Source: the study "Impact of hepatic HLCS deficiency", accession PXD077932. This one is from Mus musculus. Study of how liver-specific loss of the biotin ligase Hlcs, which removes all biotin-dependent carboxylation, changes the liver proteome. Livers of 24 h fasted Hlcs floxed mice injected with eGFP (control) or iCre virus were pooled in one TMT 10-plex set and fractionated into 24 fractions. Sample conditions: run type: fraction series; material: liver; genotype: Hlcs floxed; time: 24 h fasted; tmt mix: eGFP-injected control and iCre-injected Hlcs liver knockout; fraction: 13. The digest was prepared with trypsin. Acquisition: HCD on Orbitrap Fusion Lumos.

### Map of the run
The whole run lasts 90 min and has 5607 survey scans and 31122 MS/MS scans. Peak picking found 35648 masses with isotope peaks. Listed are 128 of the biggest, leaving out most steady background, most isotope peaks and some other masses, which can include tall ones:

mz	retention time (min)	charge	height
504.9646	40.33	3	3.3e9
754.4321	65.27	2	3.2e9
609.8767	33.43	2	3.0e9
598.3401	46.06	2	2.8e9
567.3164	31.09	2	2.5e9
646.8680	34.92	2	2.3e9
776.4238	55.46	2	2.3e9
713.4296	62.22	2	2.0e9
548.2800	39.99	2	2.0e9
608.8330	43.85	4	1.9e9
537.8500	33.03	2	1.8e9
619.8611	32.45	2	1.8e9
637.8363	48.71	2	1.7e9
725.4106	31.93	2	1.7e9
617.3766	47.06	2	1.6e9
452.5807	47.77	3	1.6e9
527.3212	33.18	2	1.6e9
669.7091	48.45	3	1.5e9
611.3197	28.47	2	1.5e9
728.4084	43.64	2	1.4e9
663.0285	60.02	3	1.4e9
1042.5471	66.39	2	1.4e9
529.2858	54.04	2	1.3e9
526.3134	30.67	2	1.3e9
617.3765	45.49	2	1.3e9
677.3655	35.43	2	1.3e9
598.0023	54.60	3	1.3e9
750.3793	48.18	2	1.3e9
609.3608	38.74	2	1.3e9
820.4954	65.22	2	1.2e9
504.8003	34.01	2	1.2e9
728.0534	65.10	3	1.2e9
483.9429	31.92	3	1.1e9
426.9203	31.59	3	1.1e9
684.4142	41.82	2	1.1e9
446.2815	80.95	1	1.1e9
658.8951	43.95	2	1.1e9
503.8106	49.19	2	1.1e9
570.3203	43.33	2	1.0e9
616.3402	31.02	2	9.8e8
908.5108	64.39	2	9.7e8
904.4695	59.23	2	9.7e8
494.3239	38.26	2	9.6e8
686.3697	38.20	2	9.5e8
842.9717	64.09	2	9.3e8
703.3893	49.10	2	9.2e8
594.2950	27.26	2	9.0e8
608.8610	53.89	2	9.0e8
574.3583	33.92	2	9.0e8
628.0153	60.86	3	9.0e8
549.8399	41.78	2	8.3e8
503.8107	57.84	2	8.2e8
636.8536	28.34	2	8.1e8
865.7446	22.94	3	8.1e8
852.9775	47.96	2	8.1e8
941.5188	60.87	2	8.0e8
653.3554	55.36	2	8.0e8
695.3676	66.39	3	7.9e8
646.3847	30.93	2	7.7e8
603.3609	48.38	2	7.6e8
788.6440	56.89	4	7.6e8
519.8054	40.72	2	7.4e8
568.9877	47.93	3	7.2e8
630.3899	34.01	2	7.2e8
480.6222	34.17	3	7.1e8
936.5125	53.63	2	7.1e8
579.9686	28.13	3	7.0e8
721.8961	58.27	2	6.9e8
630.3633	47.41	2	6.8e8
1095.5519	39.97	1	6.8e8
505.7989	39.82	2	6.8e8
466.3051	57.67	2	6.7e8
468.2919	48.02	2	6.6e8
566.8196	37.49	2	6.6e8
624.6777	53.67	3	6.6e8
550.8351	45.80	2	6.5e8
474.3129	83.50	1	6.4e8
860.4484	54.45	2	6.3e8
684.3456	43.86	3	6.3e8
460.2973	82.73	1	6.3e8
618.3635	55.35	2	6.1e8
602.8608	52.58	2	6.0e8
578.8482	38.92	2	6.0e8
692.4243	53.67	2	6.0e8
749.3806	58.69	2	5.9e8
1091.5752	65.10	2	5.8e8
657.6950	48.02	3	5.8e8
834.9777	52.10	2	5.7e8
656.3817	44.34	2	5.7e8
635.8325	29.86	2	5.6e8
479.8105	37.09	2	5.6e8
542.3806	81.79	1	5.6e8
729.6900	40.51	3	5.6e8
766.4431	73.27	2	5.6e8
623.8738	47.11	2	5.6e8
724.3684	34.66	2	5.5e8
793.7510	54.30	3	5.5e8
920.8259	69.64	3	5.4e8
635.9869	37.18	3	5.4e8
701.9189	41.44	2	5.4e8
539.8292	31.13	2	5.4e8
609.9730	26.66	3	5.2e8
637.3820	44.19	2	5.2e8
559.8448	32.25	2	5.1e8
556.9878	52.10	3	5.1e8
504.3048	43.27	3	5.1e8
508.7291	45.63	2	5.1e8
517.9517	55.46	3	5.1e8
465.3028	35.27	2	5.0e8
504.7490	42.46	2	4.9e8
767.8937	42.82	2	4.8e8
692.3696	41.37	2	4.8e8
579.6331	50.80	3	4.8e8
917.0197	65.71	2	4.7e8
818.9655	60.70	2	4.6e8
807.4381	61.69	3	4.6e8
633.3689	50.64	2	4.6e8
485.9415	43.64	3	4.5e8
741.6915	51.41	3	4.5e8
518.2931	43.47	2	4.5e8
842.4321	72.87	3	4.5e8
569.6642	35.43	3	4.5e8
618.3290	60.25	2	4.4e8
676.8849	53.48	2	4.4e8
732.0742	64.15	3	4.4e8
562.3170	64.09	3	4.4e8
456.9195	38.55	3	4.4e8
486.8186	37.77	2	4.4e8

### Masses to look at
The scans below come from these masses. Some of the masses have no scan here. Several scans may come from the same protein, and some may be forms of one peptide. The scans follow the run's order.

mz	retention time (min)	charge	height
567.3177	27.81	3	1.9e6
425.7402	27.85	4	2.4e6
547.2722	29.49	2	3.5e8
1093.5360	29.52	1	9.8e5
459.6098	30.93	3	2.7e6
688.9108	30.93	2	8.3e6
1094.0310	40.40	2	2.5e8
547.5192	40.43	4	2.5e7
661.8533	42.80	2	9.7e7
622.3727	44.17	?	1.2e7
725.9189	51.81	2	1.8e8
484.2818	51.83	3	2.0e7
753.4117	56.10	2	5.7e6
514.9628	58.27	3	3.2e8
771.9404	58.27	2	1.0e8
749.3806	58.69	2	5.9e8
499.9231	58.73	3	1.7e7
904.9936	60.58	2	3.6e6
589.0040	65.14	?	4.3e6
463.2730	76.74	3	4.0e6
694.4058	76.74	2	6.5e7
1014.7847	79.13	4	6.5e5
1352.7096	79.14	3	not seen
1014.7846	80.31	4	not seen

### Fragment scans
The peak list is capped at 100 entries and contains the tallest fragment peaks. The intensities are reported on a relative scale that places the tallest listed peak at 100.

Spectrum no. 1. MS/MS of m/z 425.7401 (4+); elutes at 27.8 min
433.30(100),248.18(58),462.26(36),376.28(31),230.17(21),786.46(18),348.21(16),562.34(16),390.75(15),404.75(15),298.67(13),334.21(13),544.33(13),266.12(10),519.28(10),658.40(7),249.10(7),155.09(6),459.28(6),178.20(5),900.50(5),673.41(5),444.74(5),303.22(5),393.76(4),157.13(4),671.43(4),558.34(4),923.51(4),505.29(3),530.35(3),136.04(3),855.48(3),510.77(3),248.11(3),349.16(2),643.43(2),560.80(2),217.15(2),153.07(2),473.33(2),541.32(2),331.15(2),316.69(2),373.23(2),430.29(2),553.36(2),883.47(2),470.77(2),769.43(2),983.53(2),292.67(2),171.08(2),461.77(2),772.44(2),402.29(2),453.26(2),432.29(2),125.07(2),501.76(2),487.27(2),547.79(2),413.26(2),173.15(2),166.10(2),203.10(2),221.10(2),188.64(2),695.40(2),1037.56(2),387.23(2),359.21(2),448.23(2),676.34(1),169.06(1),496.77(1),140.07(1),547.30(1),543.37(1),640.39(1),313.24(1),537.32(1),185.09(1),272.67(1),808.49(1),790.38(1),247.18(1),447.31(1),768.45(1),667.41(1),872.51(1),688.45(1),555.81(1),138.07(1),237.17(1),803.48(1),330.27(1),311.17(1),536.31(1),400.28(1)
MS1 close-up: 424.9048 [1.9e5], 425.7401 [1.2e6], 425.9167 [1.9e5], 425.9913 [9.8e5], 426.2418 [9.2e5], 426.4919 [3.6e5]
Sequence: [TMT6plex]-HQTVLDNTEGK[TMT6plex], 99%
Protein: Serotransferrin (Tf, Q921I1)
Ions assigned:
  433.30 y2
  462.26 b6++
  376.28 y1
  230.17 tag ion
  348.21 b4++
  562.34 y3
  404.75 b5++
  298.67 b3++
  544.33 y3-H2O
  519.28 b7++
  923.51 b6
  510.77 b7-NH3++
  560.80 b8-H2O++
  217.15 y2++
  453.26 b6-H2O++
  188.64 y1++
  695.40 b4
  1037.56 b7
  272.67 y3-H2O++
  808.49 b5
  667.41 a4

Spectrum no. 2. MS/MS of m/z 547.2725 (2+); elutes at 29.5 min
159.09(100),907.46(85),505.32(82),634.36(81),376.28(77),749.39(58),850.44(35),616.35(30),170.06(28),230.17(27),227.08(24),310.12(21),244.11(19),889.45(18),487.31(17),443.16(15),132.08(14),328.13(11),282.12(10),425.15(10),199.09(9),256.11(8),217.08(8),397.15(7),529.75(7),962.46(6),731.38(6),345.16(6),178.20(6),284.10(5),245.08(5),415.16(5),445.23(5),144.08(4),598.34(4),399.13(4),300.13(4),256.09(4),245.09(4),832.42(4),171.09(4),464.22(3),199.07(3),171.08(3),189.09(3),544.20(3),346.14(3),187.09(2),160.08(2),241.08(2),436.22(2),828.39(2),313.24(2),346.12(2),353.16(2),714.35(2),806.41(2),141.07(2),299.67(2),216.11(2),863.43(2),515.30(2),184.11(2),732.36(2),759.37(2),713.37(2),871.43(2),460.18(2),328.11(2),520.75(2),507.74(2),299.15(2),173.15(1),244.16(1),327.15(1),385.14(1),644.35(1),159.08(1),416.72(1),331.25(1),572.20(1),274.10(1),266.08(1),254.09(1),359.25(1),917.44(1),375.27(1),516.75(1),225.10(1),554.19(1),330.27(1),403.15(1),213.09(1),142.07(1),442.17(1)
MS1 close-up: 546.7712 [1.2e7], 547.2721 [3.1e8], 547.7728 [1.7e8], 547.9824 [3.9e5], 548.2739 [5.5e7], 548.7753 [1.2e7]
Sequence: WGTDEEK[TMT6plex], 99%
Protein: Annexin A5 (Anxa5, P48036)
Ions assigned:
  159.09 imm(W)
  907.46 y6
  505.32 y2
  634.36 y3
  376.28 y1
  749.39 y4
  850.44 y5
  616.35 y3-H2O
  230.17 tag ion
  244.11 b2
  889.45 y6-H2O
  487.31 y2-H2O
  217.08 internal TD
  731.38 y4-H2O
  345.16 b3
  245.08 internal DE
  445.23 y6-H2O++
  256.09 internal GTD-H2O
  832.42 y5-H2O
  199.07 internal TD-H2O
  189.09 internal TD-CO
  346.12 internal TDE
  141.07 internal GT-H2O
  216.11 a2
  732.36 y4-NH3
  460.18 b4
  328.11 internal TDE-H2O
  327.15 b3-H2O
  159.08 internal GT
  416.72 y5-H2O++
  274.10 internal GTD
  359.25 y1-NH3
  403.15 internal GTDE
  442.17 b4-H2O

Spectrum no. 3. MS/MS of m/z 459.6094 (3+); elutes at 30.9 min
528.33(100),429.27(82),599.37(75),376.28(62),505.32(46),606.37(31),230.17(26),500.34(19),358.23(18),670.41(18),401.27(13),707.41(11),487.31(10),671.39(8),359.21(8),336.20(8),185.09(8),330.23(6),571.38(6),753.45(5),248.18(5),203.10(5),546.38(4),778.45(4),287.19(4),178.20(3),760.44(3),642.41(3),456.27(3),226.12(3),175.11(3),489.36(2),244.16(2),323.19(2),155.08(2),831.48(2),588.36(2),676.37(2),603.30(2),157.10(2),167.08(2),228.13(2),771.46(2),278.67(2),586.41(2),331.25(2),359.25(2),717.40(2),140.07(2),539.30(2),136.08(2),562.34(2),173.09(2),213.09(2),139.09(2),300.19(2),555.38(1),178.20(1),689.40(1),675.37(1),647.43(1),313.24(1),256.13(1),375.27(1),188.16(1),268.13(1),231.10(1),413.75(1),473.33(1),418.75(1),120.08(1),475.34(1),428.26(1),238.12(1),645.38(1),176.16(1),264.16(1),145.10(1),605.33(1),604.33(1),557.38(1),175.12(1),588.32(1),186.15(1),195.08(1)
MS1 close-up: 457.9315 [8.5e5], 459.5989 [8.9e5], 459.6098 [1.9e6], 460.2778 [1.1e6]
Sequence: [TMT6plex]-GAAVAATTEK[TMT6plex], 99%
Protein: Ferrochelatase, mitochondrial (Fech, P22315)
Ions assigned:
  528.33 b4
  429.27 b3
  599.37 b5
  376.28 y1
  505.32 y2
  606.37 y3
  230.17 tag ion
  500.34 a4
  358.23 b2
  670.41 b6
  401.27 a3
  707.41 y4
  487.31 y2-H2O
  185.09 internal TT-H2O
  330.23 a2
  571.38 a5
  753.45 b7-H2O
  203.10 internal TT
  778.45 y5
  287.19 b1
  760.44 y5-H2O
  642.41 a6
  175.11 internal TT-CO
  244.16 y2-H2O++
  155.08 internal AT-H2O
  831.48 y6-H2O
  588.36 y3-H2O
  771.46 b7
  359.25 y1-NH3
  173.09 internal AT
  213.09 internal TE-H2O
  689.40 y4-H2O
  231.10 internal TE
  145.10 internal AT-CO

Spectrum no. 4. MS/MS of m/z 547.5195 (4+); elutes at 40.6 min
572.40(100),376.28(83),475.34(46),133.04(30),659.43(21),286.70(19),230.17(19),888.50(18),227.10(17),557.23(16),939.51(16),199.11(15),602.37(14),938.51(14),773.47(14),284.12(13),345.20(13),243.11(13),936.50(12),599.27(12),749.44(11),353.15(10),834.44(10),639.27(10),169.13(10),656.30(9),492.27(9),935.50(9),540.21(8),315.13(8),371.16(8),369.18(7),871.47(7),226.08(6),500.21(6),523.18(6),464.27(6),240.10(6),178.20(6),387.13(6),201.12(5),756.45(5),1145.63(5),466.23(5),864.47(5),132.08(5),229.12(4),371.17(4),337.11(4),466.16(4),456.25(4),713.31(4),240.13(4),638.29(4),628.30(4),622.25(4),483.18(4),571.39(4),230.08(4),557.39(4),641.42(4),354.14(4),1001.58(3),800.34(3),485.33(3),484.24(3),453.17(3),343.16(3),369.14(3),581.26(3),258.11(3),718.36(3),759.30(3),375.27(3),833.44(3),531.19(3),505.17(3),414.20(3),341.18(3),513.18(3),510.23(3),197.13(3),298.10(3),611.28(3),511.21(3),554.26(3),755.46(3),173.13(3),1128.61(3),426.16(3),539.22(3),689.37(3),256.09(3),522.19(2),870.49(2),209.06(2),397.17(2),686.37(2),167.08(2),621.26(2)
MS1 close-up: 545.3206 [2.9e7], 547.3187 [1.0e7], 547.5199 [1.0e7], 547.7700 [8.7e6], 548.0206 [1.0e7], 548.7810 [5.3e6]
Sequence: NQQEGVC[Carbamidomethyl]PEGSIDNSPVK[TMT6plex], 99%
Protein: Serotransferrin (Tf, Q921I1)
Ions assigned:
  572.40 y3
  376.28 y1
  475.34 y2
  133.04 imm(C(cam))
  659.43 y4
  286.70 y3++
  230.17 tag ion
  888.50 y6
  227.10 internal PE
  557.23 b5
  199.11 internal PE-CO
  773.47 y5
  284.12 internal PEG
  243.11 b2
  599.27 internal PEGSID
  639.27 b6-NH3
  169.13 internal PV-CO
  656.30 b6
  540.21 b5-NH3
  315.13 internal QEG
  371.16 internal PEGS
  871.47 y6-NH3
  226.08 b2-NH3
  500.21 b4
  240.10 internal QE-H2O
  387.13 internal C[Carbamidomethyl]PE
  201.12 internal SI
  756.45 y5-NH3
  1145.63 y9
  229.12 internal ID
  371.17 b3
  638.29 b6-H2O
  628.30 a6
  483.18 b4-NH3
  230.08 internal DN
  641.42 y4-H2O
  354.14 b3-NH3
  1001.58 y7
  484.24 internal PEGSI
  343.16 internal IDN
  258.11 internal QE
  414.20 internal QEGV
  197.13 internal PV
  755.46 y5-H2O
  173.13 internal SI-CO
  1128.61 y9-NH3
  539.22 b5-H2O
  870.49 y6-H2O
  686.37 y11++

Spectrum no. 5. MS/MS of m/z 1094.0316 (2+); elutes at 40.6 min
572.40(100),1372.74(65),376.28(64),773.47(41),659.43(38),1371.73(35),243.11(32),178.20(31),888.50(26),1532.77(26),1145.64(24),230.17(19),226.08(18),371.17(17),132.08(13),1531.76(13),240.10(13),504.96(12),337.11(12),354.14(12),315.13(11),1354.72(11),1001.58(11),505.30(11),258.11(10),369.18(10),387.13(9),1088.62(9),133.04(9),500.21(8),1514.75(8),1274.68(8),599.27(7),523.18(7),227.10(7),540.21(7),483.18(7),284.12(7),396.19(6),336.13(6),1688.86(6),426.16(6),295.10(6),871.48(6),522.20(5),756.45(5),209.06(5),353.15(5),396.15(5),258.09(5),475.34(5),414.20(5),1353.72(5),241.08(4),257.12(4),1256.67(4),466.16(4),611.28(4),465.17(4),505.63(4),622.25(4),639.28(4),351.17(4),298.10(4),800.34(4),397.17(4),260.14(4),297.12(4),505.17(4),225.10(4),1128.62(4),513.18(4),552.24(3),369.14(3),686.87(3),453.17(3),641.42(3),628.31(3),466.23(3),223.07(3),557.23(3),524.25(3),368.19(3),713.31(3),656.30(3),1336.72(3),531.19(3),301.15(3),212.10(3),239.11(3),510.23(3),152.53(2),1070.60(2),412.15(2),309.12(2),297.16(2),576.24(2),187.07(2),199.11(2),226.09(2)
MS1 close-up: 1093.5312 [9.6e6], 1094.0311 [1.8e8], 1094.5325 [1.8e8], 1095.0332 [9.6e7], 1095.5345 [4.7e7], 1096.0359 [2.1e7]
Same neutral mass as scan 4, at another charge and at about the same time. The peaks in common include that scan's y1, y2, y3, y4, y5, y6, y7 and y9.
Sequence: NQQEGVC[Carbamidomethyl]PEGSIDNSPVK[TMT6plex], 99%
Protein: Serotransferrin (Tf, Q921I1)
Ions assigned:
  572.40 y3
  376.28 y1
  773.47 y5
  659.43 y4
  1371.73 y11
  243.11 b2
  888.50 y6
  1145.64 y9
  230.17 tag ion
  226.08 b2-NH3
  371.17 b3
  1531.76 y12
  240.10 internal QE-H2O
  354.14 b3-NH3
  315.13 internal QEG
  1001.58 y7
  258.11 internal QE
  387.13 internal C[Carbamidomethyl]PE
  1088.62 y8
  133.04 imm(C(cam))
  500.21 b4
  1514.75 y12-NH3
  1274.68 y10
  599.27 internal PEGSID
  227.10 internal PE
  540.21 b5-NH3
  483.18 b4-NH3
  284.12 internal PEG
  871.48 y6-NH3
  756.45 y5-NH3
  258.09 internal C[Carbamidomethyl]P
  475.34 y2
  414.20 internal QEGV
  1353.72 y11-H2O
  257.12 internal QQ
  1256.67 y10-H2O
  639.28 b6-NH3
  297.12 internal QEG-H2O
  225.10 b2-H2O
  1128.62 y9-NH3
  641.42 y4-H2O
  628.31 a6
  557.23 b5
  656.30 b6
  1070.60 y8-H2O
  187.07 internal EG
  199.11 internal PE-CO

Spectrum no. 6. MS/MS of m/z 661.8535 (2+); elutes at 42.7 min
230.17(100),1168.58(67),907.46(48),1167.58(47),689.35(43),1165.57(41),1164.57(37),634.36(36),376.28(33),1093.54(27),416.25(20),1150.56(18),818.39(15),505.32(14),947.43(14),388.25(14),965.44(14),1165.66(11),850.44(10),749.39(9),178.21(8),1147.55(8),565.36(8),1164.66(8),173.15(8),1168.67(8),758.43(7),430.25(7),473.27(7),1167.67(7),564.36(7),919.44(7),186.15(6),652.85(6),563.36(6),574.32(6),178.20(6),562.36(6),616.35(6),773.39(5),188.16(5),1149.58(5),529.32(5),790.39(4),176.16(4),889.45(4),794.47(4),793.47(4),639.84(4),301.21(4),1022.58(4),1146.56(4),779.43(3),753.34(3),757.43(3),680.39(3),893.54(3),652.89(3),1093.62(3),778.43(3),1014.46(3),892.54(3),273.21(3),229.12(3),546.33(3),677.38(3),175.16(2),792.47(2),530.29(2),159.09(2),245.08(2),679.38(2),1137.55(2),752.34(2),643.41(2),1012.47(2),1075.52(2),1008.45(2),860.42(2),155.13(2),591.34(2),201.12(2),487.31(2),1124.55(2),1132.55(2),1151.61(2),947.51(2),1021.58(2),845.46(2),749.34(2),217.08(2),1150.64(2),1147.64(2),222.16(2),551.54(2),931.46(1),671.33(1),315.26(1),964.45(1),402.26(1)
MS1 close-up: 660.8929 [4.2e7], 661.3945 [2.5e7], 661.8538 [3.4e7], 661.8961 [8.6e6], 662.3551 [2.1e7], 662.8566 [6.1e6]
Against scan 2, this peptide measures about 229.16 Da heavier. Shared peaks include scan 2's y1, y2, y3, y4, y5 and y6. Shifted by that mass: scan 2's b2 to 473.27, b3 to 574.32, b4 to 689.35.
Sequence: [TMT6plex]-WGTDEEK[TMT6plex], 99%
Protein: Annexin A5 (Anxa5, P48036)
Ions assigned:
  230.17 tag ion
  907.46 y6
  689.35 b4
  634.36 y3
  376.28 y1
  416.25 b1
  818.39 b5
  505.32 y2
  947.43 b6
  388.25 a1
  850.44 y5
  749.39 y4
  473.27 b2
  919.44 a6
  652.85 precursor-H2O++
  574.32 b3
  616.35 y3-H2O
  790.39 a5
  889.45 y6-H2O
  546.33 a3
  159.09 imm(W)
  487.31 y2-H2O
  671.33 b4-H2O
Probable second peptide in the scan: [TMT6plex]-AEVLDSTK[TMT6plex], charge 2, m/z 660.89; its peaks: b2 430.25, b3 529.32, y3 564.36, y4 679.38, b5 757.43, y5 792.47

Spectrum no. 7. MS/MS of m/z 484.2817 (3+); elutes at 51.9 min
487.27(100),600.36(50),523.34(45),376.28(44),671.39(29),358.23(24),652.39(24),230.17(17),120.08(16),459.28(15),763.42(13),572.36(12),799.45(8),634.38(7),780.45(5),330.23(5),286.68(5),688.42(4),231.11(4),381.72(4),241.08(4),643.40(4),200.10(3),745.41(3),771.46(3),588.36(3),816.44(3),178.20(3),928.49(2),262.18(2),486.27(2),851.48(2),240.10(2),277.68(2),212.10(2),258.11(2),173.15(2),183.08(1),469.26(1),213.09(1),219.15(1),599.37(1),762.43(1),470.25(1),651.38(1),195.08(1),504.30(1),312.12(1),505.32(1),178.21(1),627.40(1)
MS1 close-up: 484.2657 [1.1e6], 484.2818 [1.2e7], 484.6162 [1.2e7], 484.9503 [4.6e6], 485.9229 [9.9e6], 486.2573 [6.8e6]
Sequence: [TMT6plex]-QEIAQEFK[TMT6plex], 99%
Protein: Annexin A5 (Anxa5, P48036)
Ions assigned:
  487.27 b2
  600.36 b3
  523.34 y2
  376.28 y1
  671.39 b4
  358.23 b1
  652.39 y3
  230.17 tag ion
  120.08 imm(F)
  459.28 a2
  763.42 y4-NH3
  572.36 a3
  799.45 b5
  634.38 y3-H2O
  780.45 y4
  330.23 a1
  381.72 y4-H2O++
  643.40 a4
  200.10 internal AQ
  771.46 a5
  928.49 b6
  262.18 y2++
  851.48 y5
  240.10 internal QE-H2O
  258.11 internal QE
  469.26 b2-H2O
  762.43 y4-H2O
  470.25 b2-NH3

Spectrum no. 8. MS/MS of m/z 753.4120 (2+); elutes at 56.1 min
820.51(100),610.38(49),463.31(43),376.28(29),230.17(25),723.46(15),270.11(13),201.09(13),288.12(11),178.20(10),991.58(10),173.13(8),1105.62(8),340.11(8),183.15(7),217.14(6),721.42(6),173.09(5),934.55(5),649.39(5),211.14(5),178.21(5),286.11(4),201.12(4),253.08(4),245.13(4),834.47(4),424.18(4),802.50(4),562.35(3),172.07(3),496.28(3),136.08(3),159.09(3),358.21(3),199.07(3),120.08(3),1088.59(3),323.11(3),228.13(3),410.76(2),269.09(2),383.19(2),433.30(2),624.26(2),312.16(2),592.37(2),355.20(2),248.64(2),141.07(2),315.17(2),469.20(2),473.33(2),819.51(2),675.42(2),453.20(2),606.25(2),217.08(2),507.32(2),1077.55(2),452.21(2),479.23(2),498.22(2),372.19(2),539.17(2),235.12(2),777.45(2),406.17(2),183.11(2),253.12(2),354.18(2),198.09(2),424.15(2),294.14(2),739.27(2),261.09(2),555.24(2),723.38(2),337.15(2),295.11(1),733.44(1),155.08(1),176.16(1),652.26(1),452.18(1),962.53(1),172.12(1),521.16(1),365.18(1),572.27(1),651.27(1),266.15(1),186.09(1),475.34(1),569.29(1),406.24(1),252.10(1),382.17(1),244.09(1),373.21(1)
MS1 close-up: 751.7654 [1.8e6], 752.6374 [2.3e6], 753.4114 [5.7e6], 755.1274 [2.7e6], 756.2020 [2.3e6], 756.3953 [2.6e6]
Sequence: AESLNGNPLFSK[TMT6plex], 99%
Protein: Ferrochelatase, mitochondrial (Fech, P22315)
Ions assigned:
  820.51 y5
  610.38 y3
  463.31 y2
  376.28 y1
  230.17 tag ion
  723.46 y4
  270.11 b3-H2O
  201.09 b2
  288.12 b3
  991.58 y7
  173.13 internal SL-CO
  1105.62 y8
  183.15 internal PL-CO
  173.09 a2
  934.55 y6
  211.14 internal PL
  286.11 internal NGN
  201.12 internal SL
  802.50 y5-H2O
  172.07 internal NG
  358.21 internal PLF
  199.07 internal ES-H2O
  120.08 imm(F)
  1088.59 y8-NH3
  228.13 internal LN
  383.19 b4-H2O
  592.37 y3-H2O
  315.17 internal SLN
  217.08 internal ES
  498.22 b5-NH3
  372.19 internal SLNG
  183.11 internal SL-H2O
  555.24 b6-NH3
  572.27 b6

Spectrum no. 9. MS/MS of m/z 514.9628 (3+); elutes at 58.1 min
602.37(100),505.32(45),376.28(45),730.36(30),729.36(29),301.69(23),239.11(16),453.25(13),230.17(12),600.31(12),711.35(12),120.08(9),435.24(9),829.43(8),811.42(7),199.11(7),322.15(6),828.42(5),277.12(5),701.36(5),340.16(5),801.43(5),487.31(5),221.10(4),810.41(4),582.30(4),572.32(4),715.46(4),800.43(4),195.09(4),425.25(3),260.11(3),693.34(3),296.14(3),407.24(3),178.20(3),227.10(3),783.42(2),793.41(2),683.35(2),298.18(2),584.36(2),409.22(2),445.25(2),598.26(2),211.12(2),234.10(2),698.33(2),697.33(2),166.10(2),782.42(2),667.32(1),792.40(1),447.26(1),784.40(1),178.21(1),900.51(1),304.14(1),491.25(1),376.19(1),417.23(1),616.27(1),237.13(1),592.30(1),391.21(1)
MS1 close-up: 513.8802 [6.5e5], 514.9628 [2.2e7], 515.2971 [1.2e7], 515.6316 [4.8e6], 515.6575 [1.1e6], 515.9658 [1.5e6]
Sequence: HTTIFEVLPEK[TMT6plex], 99%
Protein: Serotransferrin (Tf, Q921I1)
Ions assigned:
  602.37 y3
  505.32 y2
  376.28 y1
  729.36 b6
  301.69 y3++
  239.11 b2
  453.25 b4
  230.17 tag ion
  600.31 b5
  711.35 b6-H2O
  120.08 imm(F)
  435.24 b4-H2O
  199.11 internal PE-CO
  322.15 b3-H2O
  828.42 b7
  277.12 internal FE
  701.36 a6
  340.16 b3
  487.31 y2-H2O
  221.10 b2-H2O
  810.41 b7-H2O
  582.30 b5-H2O
  572.32 a5
  715.46 y4
  800.43 a7
  425.25 a4
  227.10 internal PE
  584.36 y3-H2O
  211.12 a2
  491.25 internal TIFE
  376.19 internal FEV

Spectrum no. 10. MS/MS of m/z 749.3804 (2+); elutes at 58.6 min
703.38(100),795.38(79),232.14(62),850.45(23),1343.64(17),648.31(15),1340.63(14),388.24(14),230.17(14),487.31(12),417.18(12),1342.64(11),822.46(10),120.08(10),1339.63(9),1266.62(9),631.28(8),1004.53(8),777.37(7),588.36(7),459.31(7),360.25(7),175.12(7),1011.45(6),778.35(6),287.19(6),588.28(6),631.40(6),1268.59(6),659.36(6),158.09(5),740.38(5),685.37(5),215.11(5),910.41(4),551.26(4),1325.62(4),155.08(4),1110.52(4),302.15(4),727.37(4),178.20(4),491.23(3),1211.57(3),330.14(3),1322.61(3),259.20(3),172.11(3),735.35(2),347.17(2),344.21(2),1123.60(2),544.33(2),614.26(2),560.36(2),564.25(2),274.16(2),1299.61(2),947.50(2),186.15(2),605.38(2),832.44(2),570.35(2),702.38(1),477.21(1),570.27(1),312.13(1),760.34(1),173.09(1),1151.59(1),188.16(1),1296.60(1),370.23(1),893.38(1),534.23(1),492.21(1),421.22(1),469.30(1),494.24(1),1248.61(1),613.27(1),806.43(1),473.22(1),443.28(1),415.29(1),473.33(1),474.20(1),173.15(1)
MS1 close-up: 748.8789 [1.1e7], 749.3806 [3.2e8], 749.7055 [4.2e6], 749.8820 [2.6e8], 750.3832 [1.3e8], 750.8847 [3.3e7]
Sequence: [TMT6plex]-GTVTDFPGFDGR, 99%
Protein: Annexin A5 (Anxa5, P48036)
Ions assigned:
  703.38 b5
  795.38 y7
  232.14 y2
  850.45 b6
  648.31 y6
  388.24 b2
  230.17 tag ion
  487.31 b3
  417.18 internal DFPG
  822.46 a6
  120.08 imm(F)
  1266.62 b10
  631.28 y6-NH3
  1004.53 b8
  777.37 y7-H2O
  588.36 b4
  459.31 a3
  360.25 a2
  175.12 y1
  1011.45 y9
  778.35 y7-NH3
  287.19 b1
  158.09 y1-NH3
  740.38 precursor-H2O++
  685.37 b5-H2O
  215.11 y2-NH3
  910.41 y8
  551.26 y5
  155.08 internal PG
  1110.52 y10
  302.15 internal FPG
  1211.57 y11
  330.14 y3-NH3
  259.20 a1
  347.17 y3
  1123.60 a9
  560.36 a4
  947.50 b7
  832.44 b6-H2O
  570.35 b4-H2O
  477.21 y4-NH3
  1151.59 b9
  370.23 b2-H2O
  893.38 y8-NH3
  534.23 y5-NH3
  469.30 b3-H2O
  494.24 y4
  1248.61 b10-H2O
  474.20 internal PGFDG

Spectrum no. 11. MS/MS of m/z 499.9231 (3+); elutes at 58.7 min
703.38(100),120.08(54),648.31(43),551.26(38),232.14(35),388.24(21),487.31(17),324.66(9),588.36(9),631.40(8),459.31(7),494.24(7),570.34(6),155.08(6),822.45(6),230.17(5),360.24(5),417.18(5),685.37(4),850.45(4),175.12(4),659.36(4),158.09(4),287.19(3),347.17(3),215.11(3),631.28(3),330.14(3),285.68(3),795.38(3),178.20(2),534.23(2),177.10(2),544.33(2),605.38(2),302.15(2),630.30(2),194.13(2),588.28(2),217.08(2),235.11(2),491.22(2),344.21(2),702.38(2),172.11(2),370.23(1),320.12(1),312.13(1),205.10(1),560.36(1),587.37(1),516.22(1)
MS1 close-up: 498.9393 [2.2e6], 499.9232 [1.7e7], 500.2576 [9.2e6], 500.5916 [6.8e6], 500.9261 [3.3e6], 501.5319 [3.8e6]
The same neutral mass as scan 10, in a different charge state and at about the same time. Recurring here: scan 10's b6, y1, y2, y3, y4, y5, y6 and y7.
Sequence: [TMT6plex]-GTVTDFPGFDGR, 99%
Protein: Annexin A5 (Anxa5, P48036)
Ions assigned:
  703.38 b5
  120.08 imm(F)
  648.31 y6
  551.26 y5
  232.14 y2
  388.24 b2
  487.31 b3
  324.66 y6++
  588.36 b4
  459.31 a3
  494.24 y4
  570.34 b4-H2O
  155.08 internal PG
  822.45 a6
  230.17 tag ion
  360.24 a2
  417.18 internal DFPG
  685.37 b5-H2O
  850.45 b6
  175.12 y1
  158.09 y1-NH3
  287.19 b1
  347.17 y3
  215.11 y2-NH3
  631.28 y6-NH3
  330.14 y3-NH3
  795.38 y7
  534.23 y5-NH3
  177.10 internal GF-CO
  302.15 internal FPG
  630.30 y6-H2O
  217.08 internal TD
  370.23 b2-H2O
  320.12 internal GFD
  205.10 internal GF
  560.36 a4

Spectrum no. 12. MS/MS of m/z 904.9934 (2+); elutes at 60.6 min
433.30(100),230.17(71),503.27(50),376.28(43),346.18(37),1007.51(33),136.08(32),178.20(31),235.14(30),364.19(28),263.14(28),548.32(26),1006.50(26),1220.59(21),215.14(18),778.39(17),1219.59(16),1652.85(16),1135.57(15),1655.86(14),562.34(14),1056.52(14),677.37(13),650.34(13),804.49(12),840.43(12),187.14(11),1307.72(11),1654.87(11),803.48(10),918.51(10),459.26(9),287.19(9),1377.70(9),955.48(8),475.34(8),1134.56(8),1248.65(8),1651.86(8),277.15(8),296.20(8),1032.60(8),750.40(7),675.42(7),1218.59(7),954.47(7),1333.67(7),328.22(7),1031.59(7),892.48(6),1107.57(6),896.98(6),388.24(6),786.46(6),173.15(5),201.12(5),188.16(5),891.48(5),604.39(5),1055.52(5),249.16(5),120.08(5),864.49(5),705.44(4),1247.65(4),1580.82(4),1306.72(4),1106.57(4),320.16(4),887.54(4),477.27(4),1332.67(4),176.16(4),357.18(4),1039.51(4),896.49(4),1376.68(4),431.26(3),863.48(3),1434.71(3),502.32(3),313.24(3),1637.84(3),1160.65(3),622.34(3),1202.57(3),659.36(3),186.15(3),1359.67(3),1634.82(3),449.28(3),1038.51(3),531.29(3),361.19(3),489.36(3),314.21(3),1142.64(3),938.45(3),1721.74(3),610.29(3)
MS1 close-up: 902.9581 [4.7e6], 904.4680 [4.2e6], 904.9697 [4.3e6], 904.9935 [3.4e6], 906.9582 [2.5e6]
Sequence: [TMT6plex]-GTDFQLN[Deamidated]QLEGK[TMT6plex], 99%
Protein: Serotransferrin (Tf, Q921I1)
Ions assigned:
  433.30 y2
  230.17 tag ion
  503.27 b3
  376.28 y1
  1006.50 b7
  778.39 b5
  562.34 y3
  650.34 b4
  803.48 y5
  918.51 y6
  287.19 b1
  1134.56 b8
  1032.60 y7 13C
  750.40 a5
  675.42 y4
  1031.59 y7
  388.24 b2
  786.46 y5-NH3
  891.48 b6
  120.08 imm(F)
  1247.65 b9
  1306.72 y9
  1106.57 a8
  357.18 internal QLN[Deamidated]
  896.49 precursor-NH3++
  1376.68 b10
  863.48 a6
  622.34 a4
  1359.67 b10-NH3

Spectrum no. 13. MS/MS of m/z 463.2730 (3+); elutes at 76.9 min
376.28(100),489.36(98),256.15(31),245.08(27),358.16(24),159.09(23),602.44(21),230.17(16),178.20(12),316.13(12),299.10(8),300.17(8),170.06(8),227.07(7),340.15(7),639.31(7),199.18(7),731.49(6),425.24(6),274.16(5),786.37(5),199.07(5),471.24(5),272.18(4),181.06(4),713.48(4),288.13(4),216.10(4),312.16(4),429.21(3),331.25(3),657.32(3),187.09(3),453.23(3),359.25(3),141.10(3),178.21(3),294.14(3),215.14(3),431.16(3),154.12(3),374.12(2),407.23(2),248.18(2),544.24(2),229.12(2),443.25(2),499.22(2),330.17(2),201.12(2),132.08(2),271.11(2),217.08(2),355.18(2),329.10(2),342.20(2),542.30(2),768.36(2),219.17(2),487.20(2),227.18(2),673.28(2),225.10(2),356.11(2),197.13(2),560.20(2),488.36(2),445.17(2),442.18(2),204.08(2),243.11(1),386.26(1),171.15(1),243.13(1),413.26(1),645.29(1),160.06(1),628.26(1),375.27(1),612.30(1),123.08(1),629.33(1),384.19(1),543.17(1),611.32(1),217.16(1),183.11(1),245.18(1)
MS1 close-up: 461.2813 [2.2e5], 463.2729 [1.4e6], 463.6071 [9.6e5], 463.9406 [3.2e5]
Sequence: EDLIWEILK[TMT6plex], 99%
Protein: Serotransferrin (Tf, Q921I1)
Ions assigned:
  376.28 y1
  489.36 y2
  245.08 b2
  358.16 b3
  159.09 imm(W)
  602.44 y3
  230.17 tag ion
  316.13 internal WE
  300.17 internal IW
  227.07 b2-H2O
  340.15 b3-H2O
  639.31 b5-H2O
  199.18 internal LI-CO
  731.49 y4
  786.37 b6
  471.24 b4
  272.18 internal IW-CO
  713.48 y4-H2O
  288.13 internal WE-CO
  429.21 internal IWE
  657.32 b5
  453.23 b4-H2O
  359.25 y1-NH3
  215.14 internal EI-CO
  229.12 internal DL
  443.25 a4
  330.17 a3
  201.12 internal DL-CO
  217.08 a2
  342.20 internal DLI
  542.30 internal LIWE
  768.36 b6-H2O
  227.18 internal LI
  243.13 internal EI
  413.26 internal LIW
  629.33 a5
  245.18 y2++

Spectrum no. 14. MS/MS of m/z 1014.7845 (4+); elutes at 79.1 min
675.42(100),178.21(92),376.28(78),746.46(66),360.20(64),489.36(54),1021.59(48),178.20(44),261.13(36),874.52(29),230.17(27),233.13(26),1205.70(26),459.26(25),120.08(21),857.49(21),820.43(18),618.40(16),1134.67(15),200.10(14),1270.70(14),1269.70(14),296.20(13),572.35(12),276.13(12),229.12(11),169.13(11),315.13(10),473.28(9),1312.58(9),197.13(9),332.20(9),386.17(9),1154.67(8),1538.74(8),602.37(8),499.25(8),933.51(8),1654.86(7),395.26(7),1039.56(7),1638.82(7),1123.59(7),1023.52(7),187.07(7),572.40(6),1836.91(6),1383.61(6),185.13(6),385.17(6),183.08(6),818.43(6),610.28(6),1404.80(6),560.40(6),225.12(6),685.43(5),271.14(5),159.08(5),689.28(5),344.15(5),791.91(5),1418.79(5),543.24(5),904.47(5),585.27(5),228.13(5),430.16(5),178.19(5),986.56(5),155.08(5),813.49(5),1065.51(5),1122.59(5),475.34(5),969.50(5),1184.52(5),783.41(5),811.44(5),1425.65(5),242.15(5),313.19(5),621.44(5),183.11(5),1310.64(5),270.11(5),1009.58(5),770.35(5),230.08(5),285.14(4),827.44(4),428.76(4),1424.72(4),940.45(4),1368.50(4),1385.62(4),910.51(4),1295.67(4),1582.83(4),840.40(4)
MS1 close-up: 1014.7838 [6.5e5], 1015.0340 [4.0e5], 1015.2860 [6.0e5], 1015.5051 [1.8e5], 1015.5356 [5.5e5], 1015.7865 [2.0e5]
Sequence: M[Oxidation]LVVLLQANRDPDTAIDDAQVELDAQALFQAGELK[TMT6plex], 99%
Protein: Annexin A5 (Anxa5, P48036)
Ions assigned:
  675.42 y4
  376.28 y1
  746.46 y5
  360.20 b3
  489.36 y2
  1021.59 y7
  261.13 b2
  874.52 y6
  230.17 tag ion
  233.13 a2
  1205.70 y9
  459.26 b4
  120.08 imm(F)
  857.49 y6-NH3
  618.40 y3
  1134.67 y8
  200.10 internal QA
  1270.70 b11 13C
  1269.70 b11
  296.20 b3-CH4SO
  572.35 b5
  276.13 internal FQ
  229.12 internal ID
  315.13 internal DAQ
  197.13 b2-CH4SO
  332.20 a3
  386.17 internal DAQA
  1154.67 b10
  395.26 b4-CH4SO
  187.07 internal DA
  185.13 internal AI
  385.17 internal PDTA
  818.43 b15-H2O++
  1404.80 y11
  685.43 b6
  271.14 internal AQA
  159.08 internal DA-CO
  344.15 internal IDD
  791.91 b14++
  228.13 internal QV
  430.16 internal DDAQ
  813.49 b7
  242.15 internal LQ
  313.19 internal LQA
  621.44 b6-CH4SO
  827.44 b15++
  428.76 y6-H2O++
  1582.83 b14

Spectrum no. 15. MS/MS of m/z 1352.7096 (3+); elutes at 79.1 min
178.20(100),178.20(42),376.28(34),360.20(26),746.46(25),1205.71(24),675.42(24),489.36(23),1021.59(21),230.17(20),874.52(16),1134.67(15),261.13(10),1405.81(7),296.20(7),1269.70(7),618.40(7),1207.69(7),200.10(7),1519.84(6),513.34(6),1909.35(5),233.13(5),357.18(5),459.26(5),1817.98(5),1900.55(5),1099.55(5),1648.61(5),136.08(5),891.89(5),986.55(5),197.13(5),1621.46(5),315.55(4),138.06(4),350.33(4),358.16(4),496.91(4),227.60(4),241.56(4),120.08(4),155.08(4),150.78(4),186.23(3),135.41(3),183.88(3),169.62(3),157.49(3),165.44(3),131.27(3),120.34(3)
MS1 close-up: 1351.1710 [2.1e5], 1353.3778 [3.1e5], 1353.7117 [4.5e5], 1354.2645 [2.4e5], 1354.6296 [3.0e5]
The same neutral mass as scan 14, in a different charge state and at about the same time. Shared peaks include scan 14's y2, y3, y4, y5, y6, y7, y8 and y9.
Sequence: M[Oxidation]LVVLLQANRDPDTAIDDAQVELDAQALFQAGELK[TMT6plex], 90%
Protein: Annexin A5 (Anxa5, P48036)
Ions assigned:
  376.28 y1
  360.20 b3
  746.46 y5
  1205.71 y9
  675.42 y4
  489.36 y2
  1021.59 y7
  230.17 tag ion
  874.52 y6
  1134.67 y8
  261.13 b2
  296.20 b3-CH4SO
  1269.70 b11
  618.40 y3
  200.10 internal QA
  1519.84 y12
  233.13 a2
  357.18 internal QVE
  459.26 b4
  1817.98 b17-CH4SO
  197.13 b2-CH4SO
  358.16 internal ELD
  120.08 imm(F)

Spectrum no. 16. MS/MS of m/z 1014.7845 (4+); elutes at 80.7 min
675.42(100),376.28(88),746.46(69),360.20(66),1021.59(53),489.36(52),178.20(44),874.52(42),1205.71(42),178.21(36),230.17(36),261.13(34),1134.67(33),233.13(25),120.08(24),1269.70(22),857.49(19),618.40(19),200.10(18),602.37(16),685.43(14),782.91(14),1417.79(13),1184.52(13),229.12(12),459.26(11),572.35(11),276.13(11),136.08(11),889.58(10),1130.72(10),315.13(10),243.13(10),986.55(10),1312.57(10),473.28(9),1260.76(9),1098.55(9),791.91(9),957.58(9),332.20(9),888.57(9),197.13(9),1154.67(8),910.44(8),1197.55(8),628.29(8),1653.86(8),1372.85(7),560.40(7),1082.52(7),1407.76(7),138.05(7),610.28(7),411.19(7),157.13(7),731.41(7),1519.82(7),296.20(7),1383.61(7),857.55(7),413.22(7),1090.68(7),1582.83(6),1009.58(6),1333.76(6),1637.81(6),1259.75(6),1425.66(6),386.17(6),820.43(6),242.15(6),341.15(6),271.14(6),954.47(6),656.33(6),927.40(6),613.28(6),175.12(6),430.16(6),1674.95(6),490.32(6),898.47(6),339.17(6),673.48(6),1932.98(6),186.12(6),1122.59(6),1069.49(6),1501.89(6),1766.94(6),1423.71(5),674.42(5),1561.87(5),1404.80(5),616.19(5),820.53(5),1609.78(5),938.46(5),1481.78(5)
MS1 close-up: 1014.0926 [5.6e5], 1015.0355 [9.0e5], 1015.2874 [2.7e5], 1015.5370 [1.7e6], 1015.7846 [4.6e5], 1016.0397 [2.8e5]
Same precursor as scan 14, but 2 min later. Shared peaks include scan 14's y3, y4, y5, y6, y7, y8, y9 and y11.
Sequence: M[Oxidation]LVVLLQANRDPDTAIDDAQVELDAQALFQAGELK[TMT6plex], 99%
Protein: Annexin A5 (Anxa5, P48036)
Ions assigned:
  675.42 y4
  376.28 y1
  746.46 y5
  360.20 b3
  1021.59 y7
  489.36 y2
  874.52 y6
  1205.71 y9
  230.17 tag ion
  261.13 b2
  1134.67 y8
  233.13 a2
  120.08 imm(F)
  1269.70 b11
  857.49 y6-NH3
  618.40 y3
  200.10 internal QA
  685.43 b6
  782.91 b14-H2O++
  1417.79 b13-CH4SO
  229.12 internal ID
  459.26 b4
  572.35 b5
  276.13 internal FQ
  315.13 internal DAQ
  243.13 internal EL
  1098.55 b20++
  791.91 b14++
  332.20 a3
  197.13 b2-CH4SO
  1154.67 b10
  1653.86 b15
  1519.82 y12
  296.20 b3-CH4SO
  1582.83 b14
  1333.76 y10
  386.17 internal DAQA
  242.15 internal LQ
  271.14 internal AQA
  613.28 internal PDTAID
  430.16 internal DDAQ
  1766.94 b16
  1404.80 y11
  820.53 b8-CH4SO
  1481.78 b13

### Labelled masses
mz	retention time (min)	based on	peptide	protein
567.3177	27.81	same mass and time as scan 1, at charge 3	[TMT6plex]-HQTVLDNTEGK[TMT6plex]	Tf
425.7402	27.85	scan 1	[TMT6plex]-HQTVLDNTEGK[TMT6plex]	Tf
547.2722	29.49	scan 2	WGTDEEK[TMT6plex]	Anxa5
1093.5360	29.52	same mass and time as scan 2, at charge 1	WGTDEEK[TMT6plex]	Anxa5
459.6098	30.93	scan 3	[TMT6plex]-GAAVAATTEK[TMT6plex]	Fech
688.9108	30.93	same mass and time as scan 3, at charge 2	[TMT6plex]-GAAVAATTEK[TMT6plex]	Fech
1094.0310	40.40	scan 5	NQQEGVC[Carbamidomethyl]PEGSIDNSPVK[TMT6plex]	Tf
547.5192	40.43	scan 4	NQQEGVC[Carbamidomethyl]PEGSIDNSPVK[TMT6plex]	Tf
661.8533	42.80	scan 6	[TMT6plex]-WGTDEEK[TMT6plex]	Anxa5
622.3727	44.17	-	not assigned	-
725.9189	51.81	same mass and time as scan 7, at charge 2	[TMT6plex]-QEIAQEFK[TMT6plex]	Anxa5
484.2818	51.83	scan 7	[TMT6plex]-QEIAQEFK[TMT6plex]	Anxa5
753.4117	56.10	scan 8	AESLNGNPLFSK[TMT6plex]	Fech
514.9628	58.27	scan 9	HTTIFEVLPEK[TMT6plex]	Tf
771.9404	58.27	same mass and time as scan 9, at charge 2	HTTIFEVLPEK[TMT6plex]	Tf
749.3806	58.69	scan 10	[TMT6plex]-GTVTDFPGFDGR	Anxa5
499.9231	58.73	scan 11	[TMT6plex]-GTVTDFPGFDGR	Anxa5
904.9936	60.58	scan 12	[TMT6plex]-GTDFQLN[Deamidated]QLEGK[TMT6plex]	Tf
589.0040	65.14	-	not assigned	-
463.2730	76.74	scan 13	EDLIWEILK[TMT6plex]	Tf
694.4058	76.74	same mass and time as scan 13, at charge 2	EDLIWEILK[TMT6plex]	Tf
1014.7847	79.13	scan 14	M[Oxidation]LVVLLQANRDPDTAIDDAQVELDAQALFQAGELK[TMT6plex]	Anxa5
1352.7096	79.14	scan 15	M[Oxidation]LVVLLQANRDPDTAIDDAQVELDAQALFQAGELK[TMT6plex]	Anxa5
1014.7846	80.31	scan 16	M[Oxidation]LVVLLQANRDPDTAIDDAQVELDAQALFQAGELK[TMT6plex]	Anxa5

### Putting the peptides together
- Scans 1, 4, 5, 9, 12 and 13: 5 peptides of Serotransferrin (Tf, Q921I1). These scans cover residues 123-134, 226-236, 279-287, 344-361 and 555-565 of its 697 residues.
- Scans 2, 6, 7, 10, 11, 14, 15 and 16: 4 peptides of Annexin A5 (Anxa5, P48036). These scans cover residues 5-16, 49-56 and 150-191 of its 319 residues.
- Scans 3 and 8: 2 peptides of Ferrochelatase, mitochondrial (Fech, P22315). These scans cover residues 39-48 and 367-378 of its 422 residues.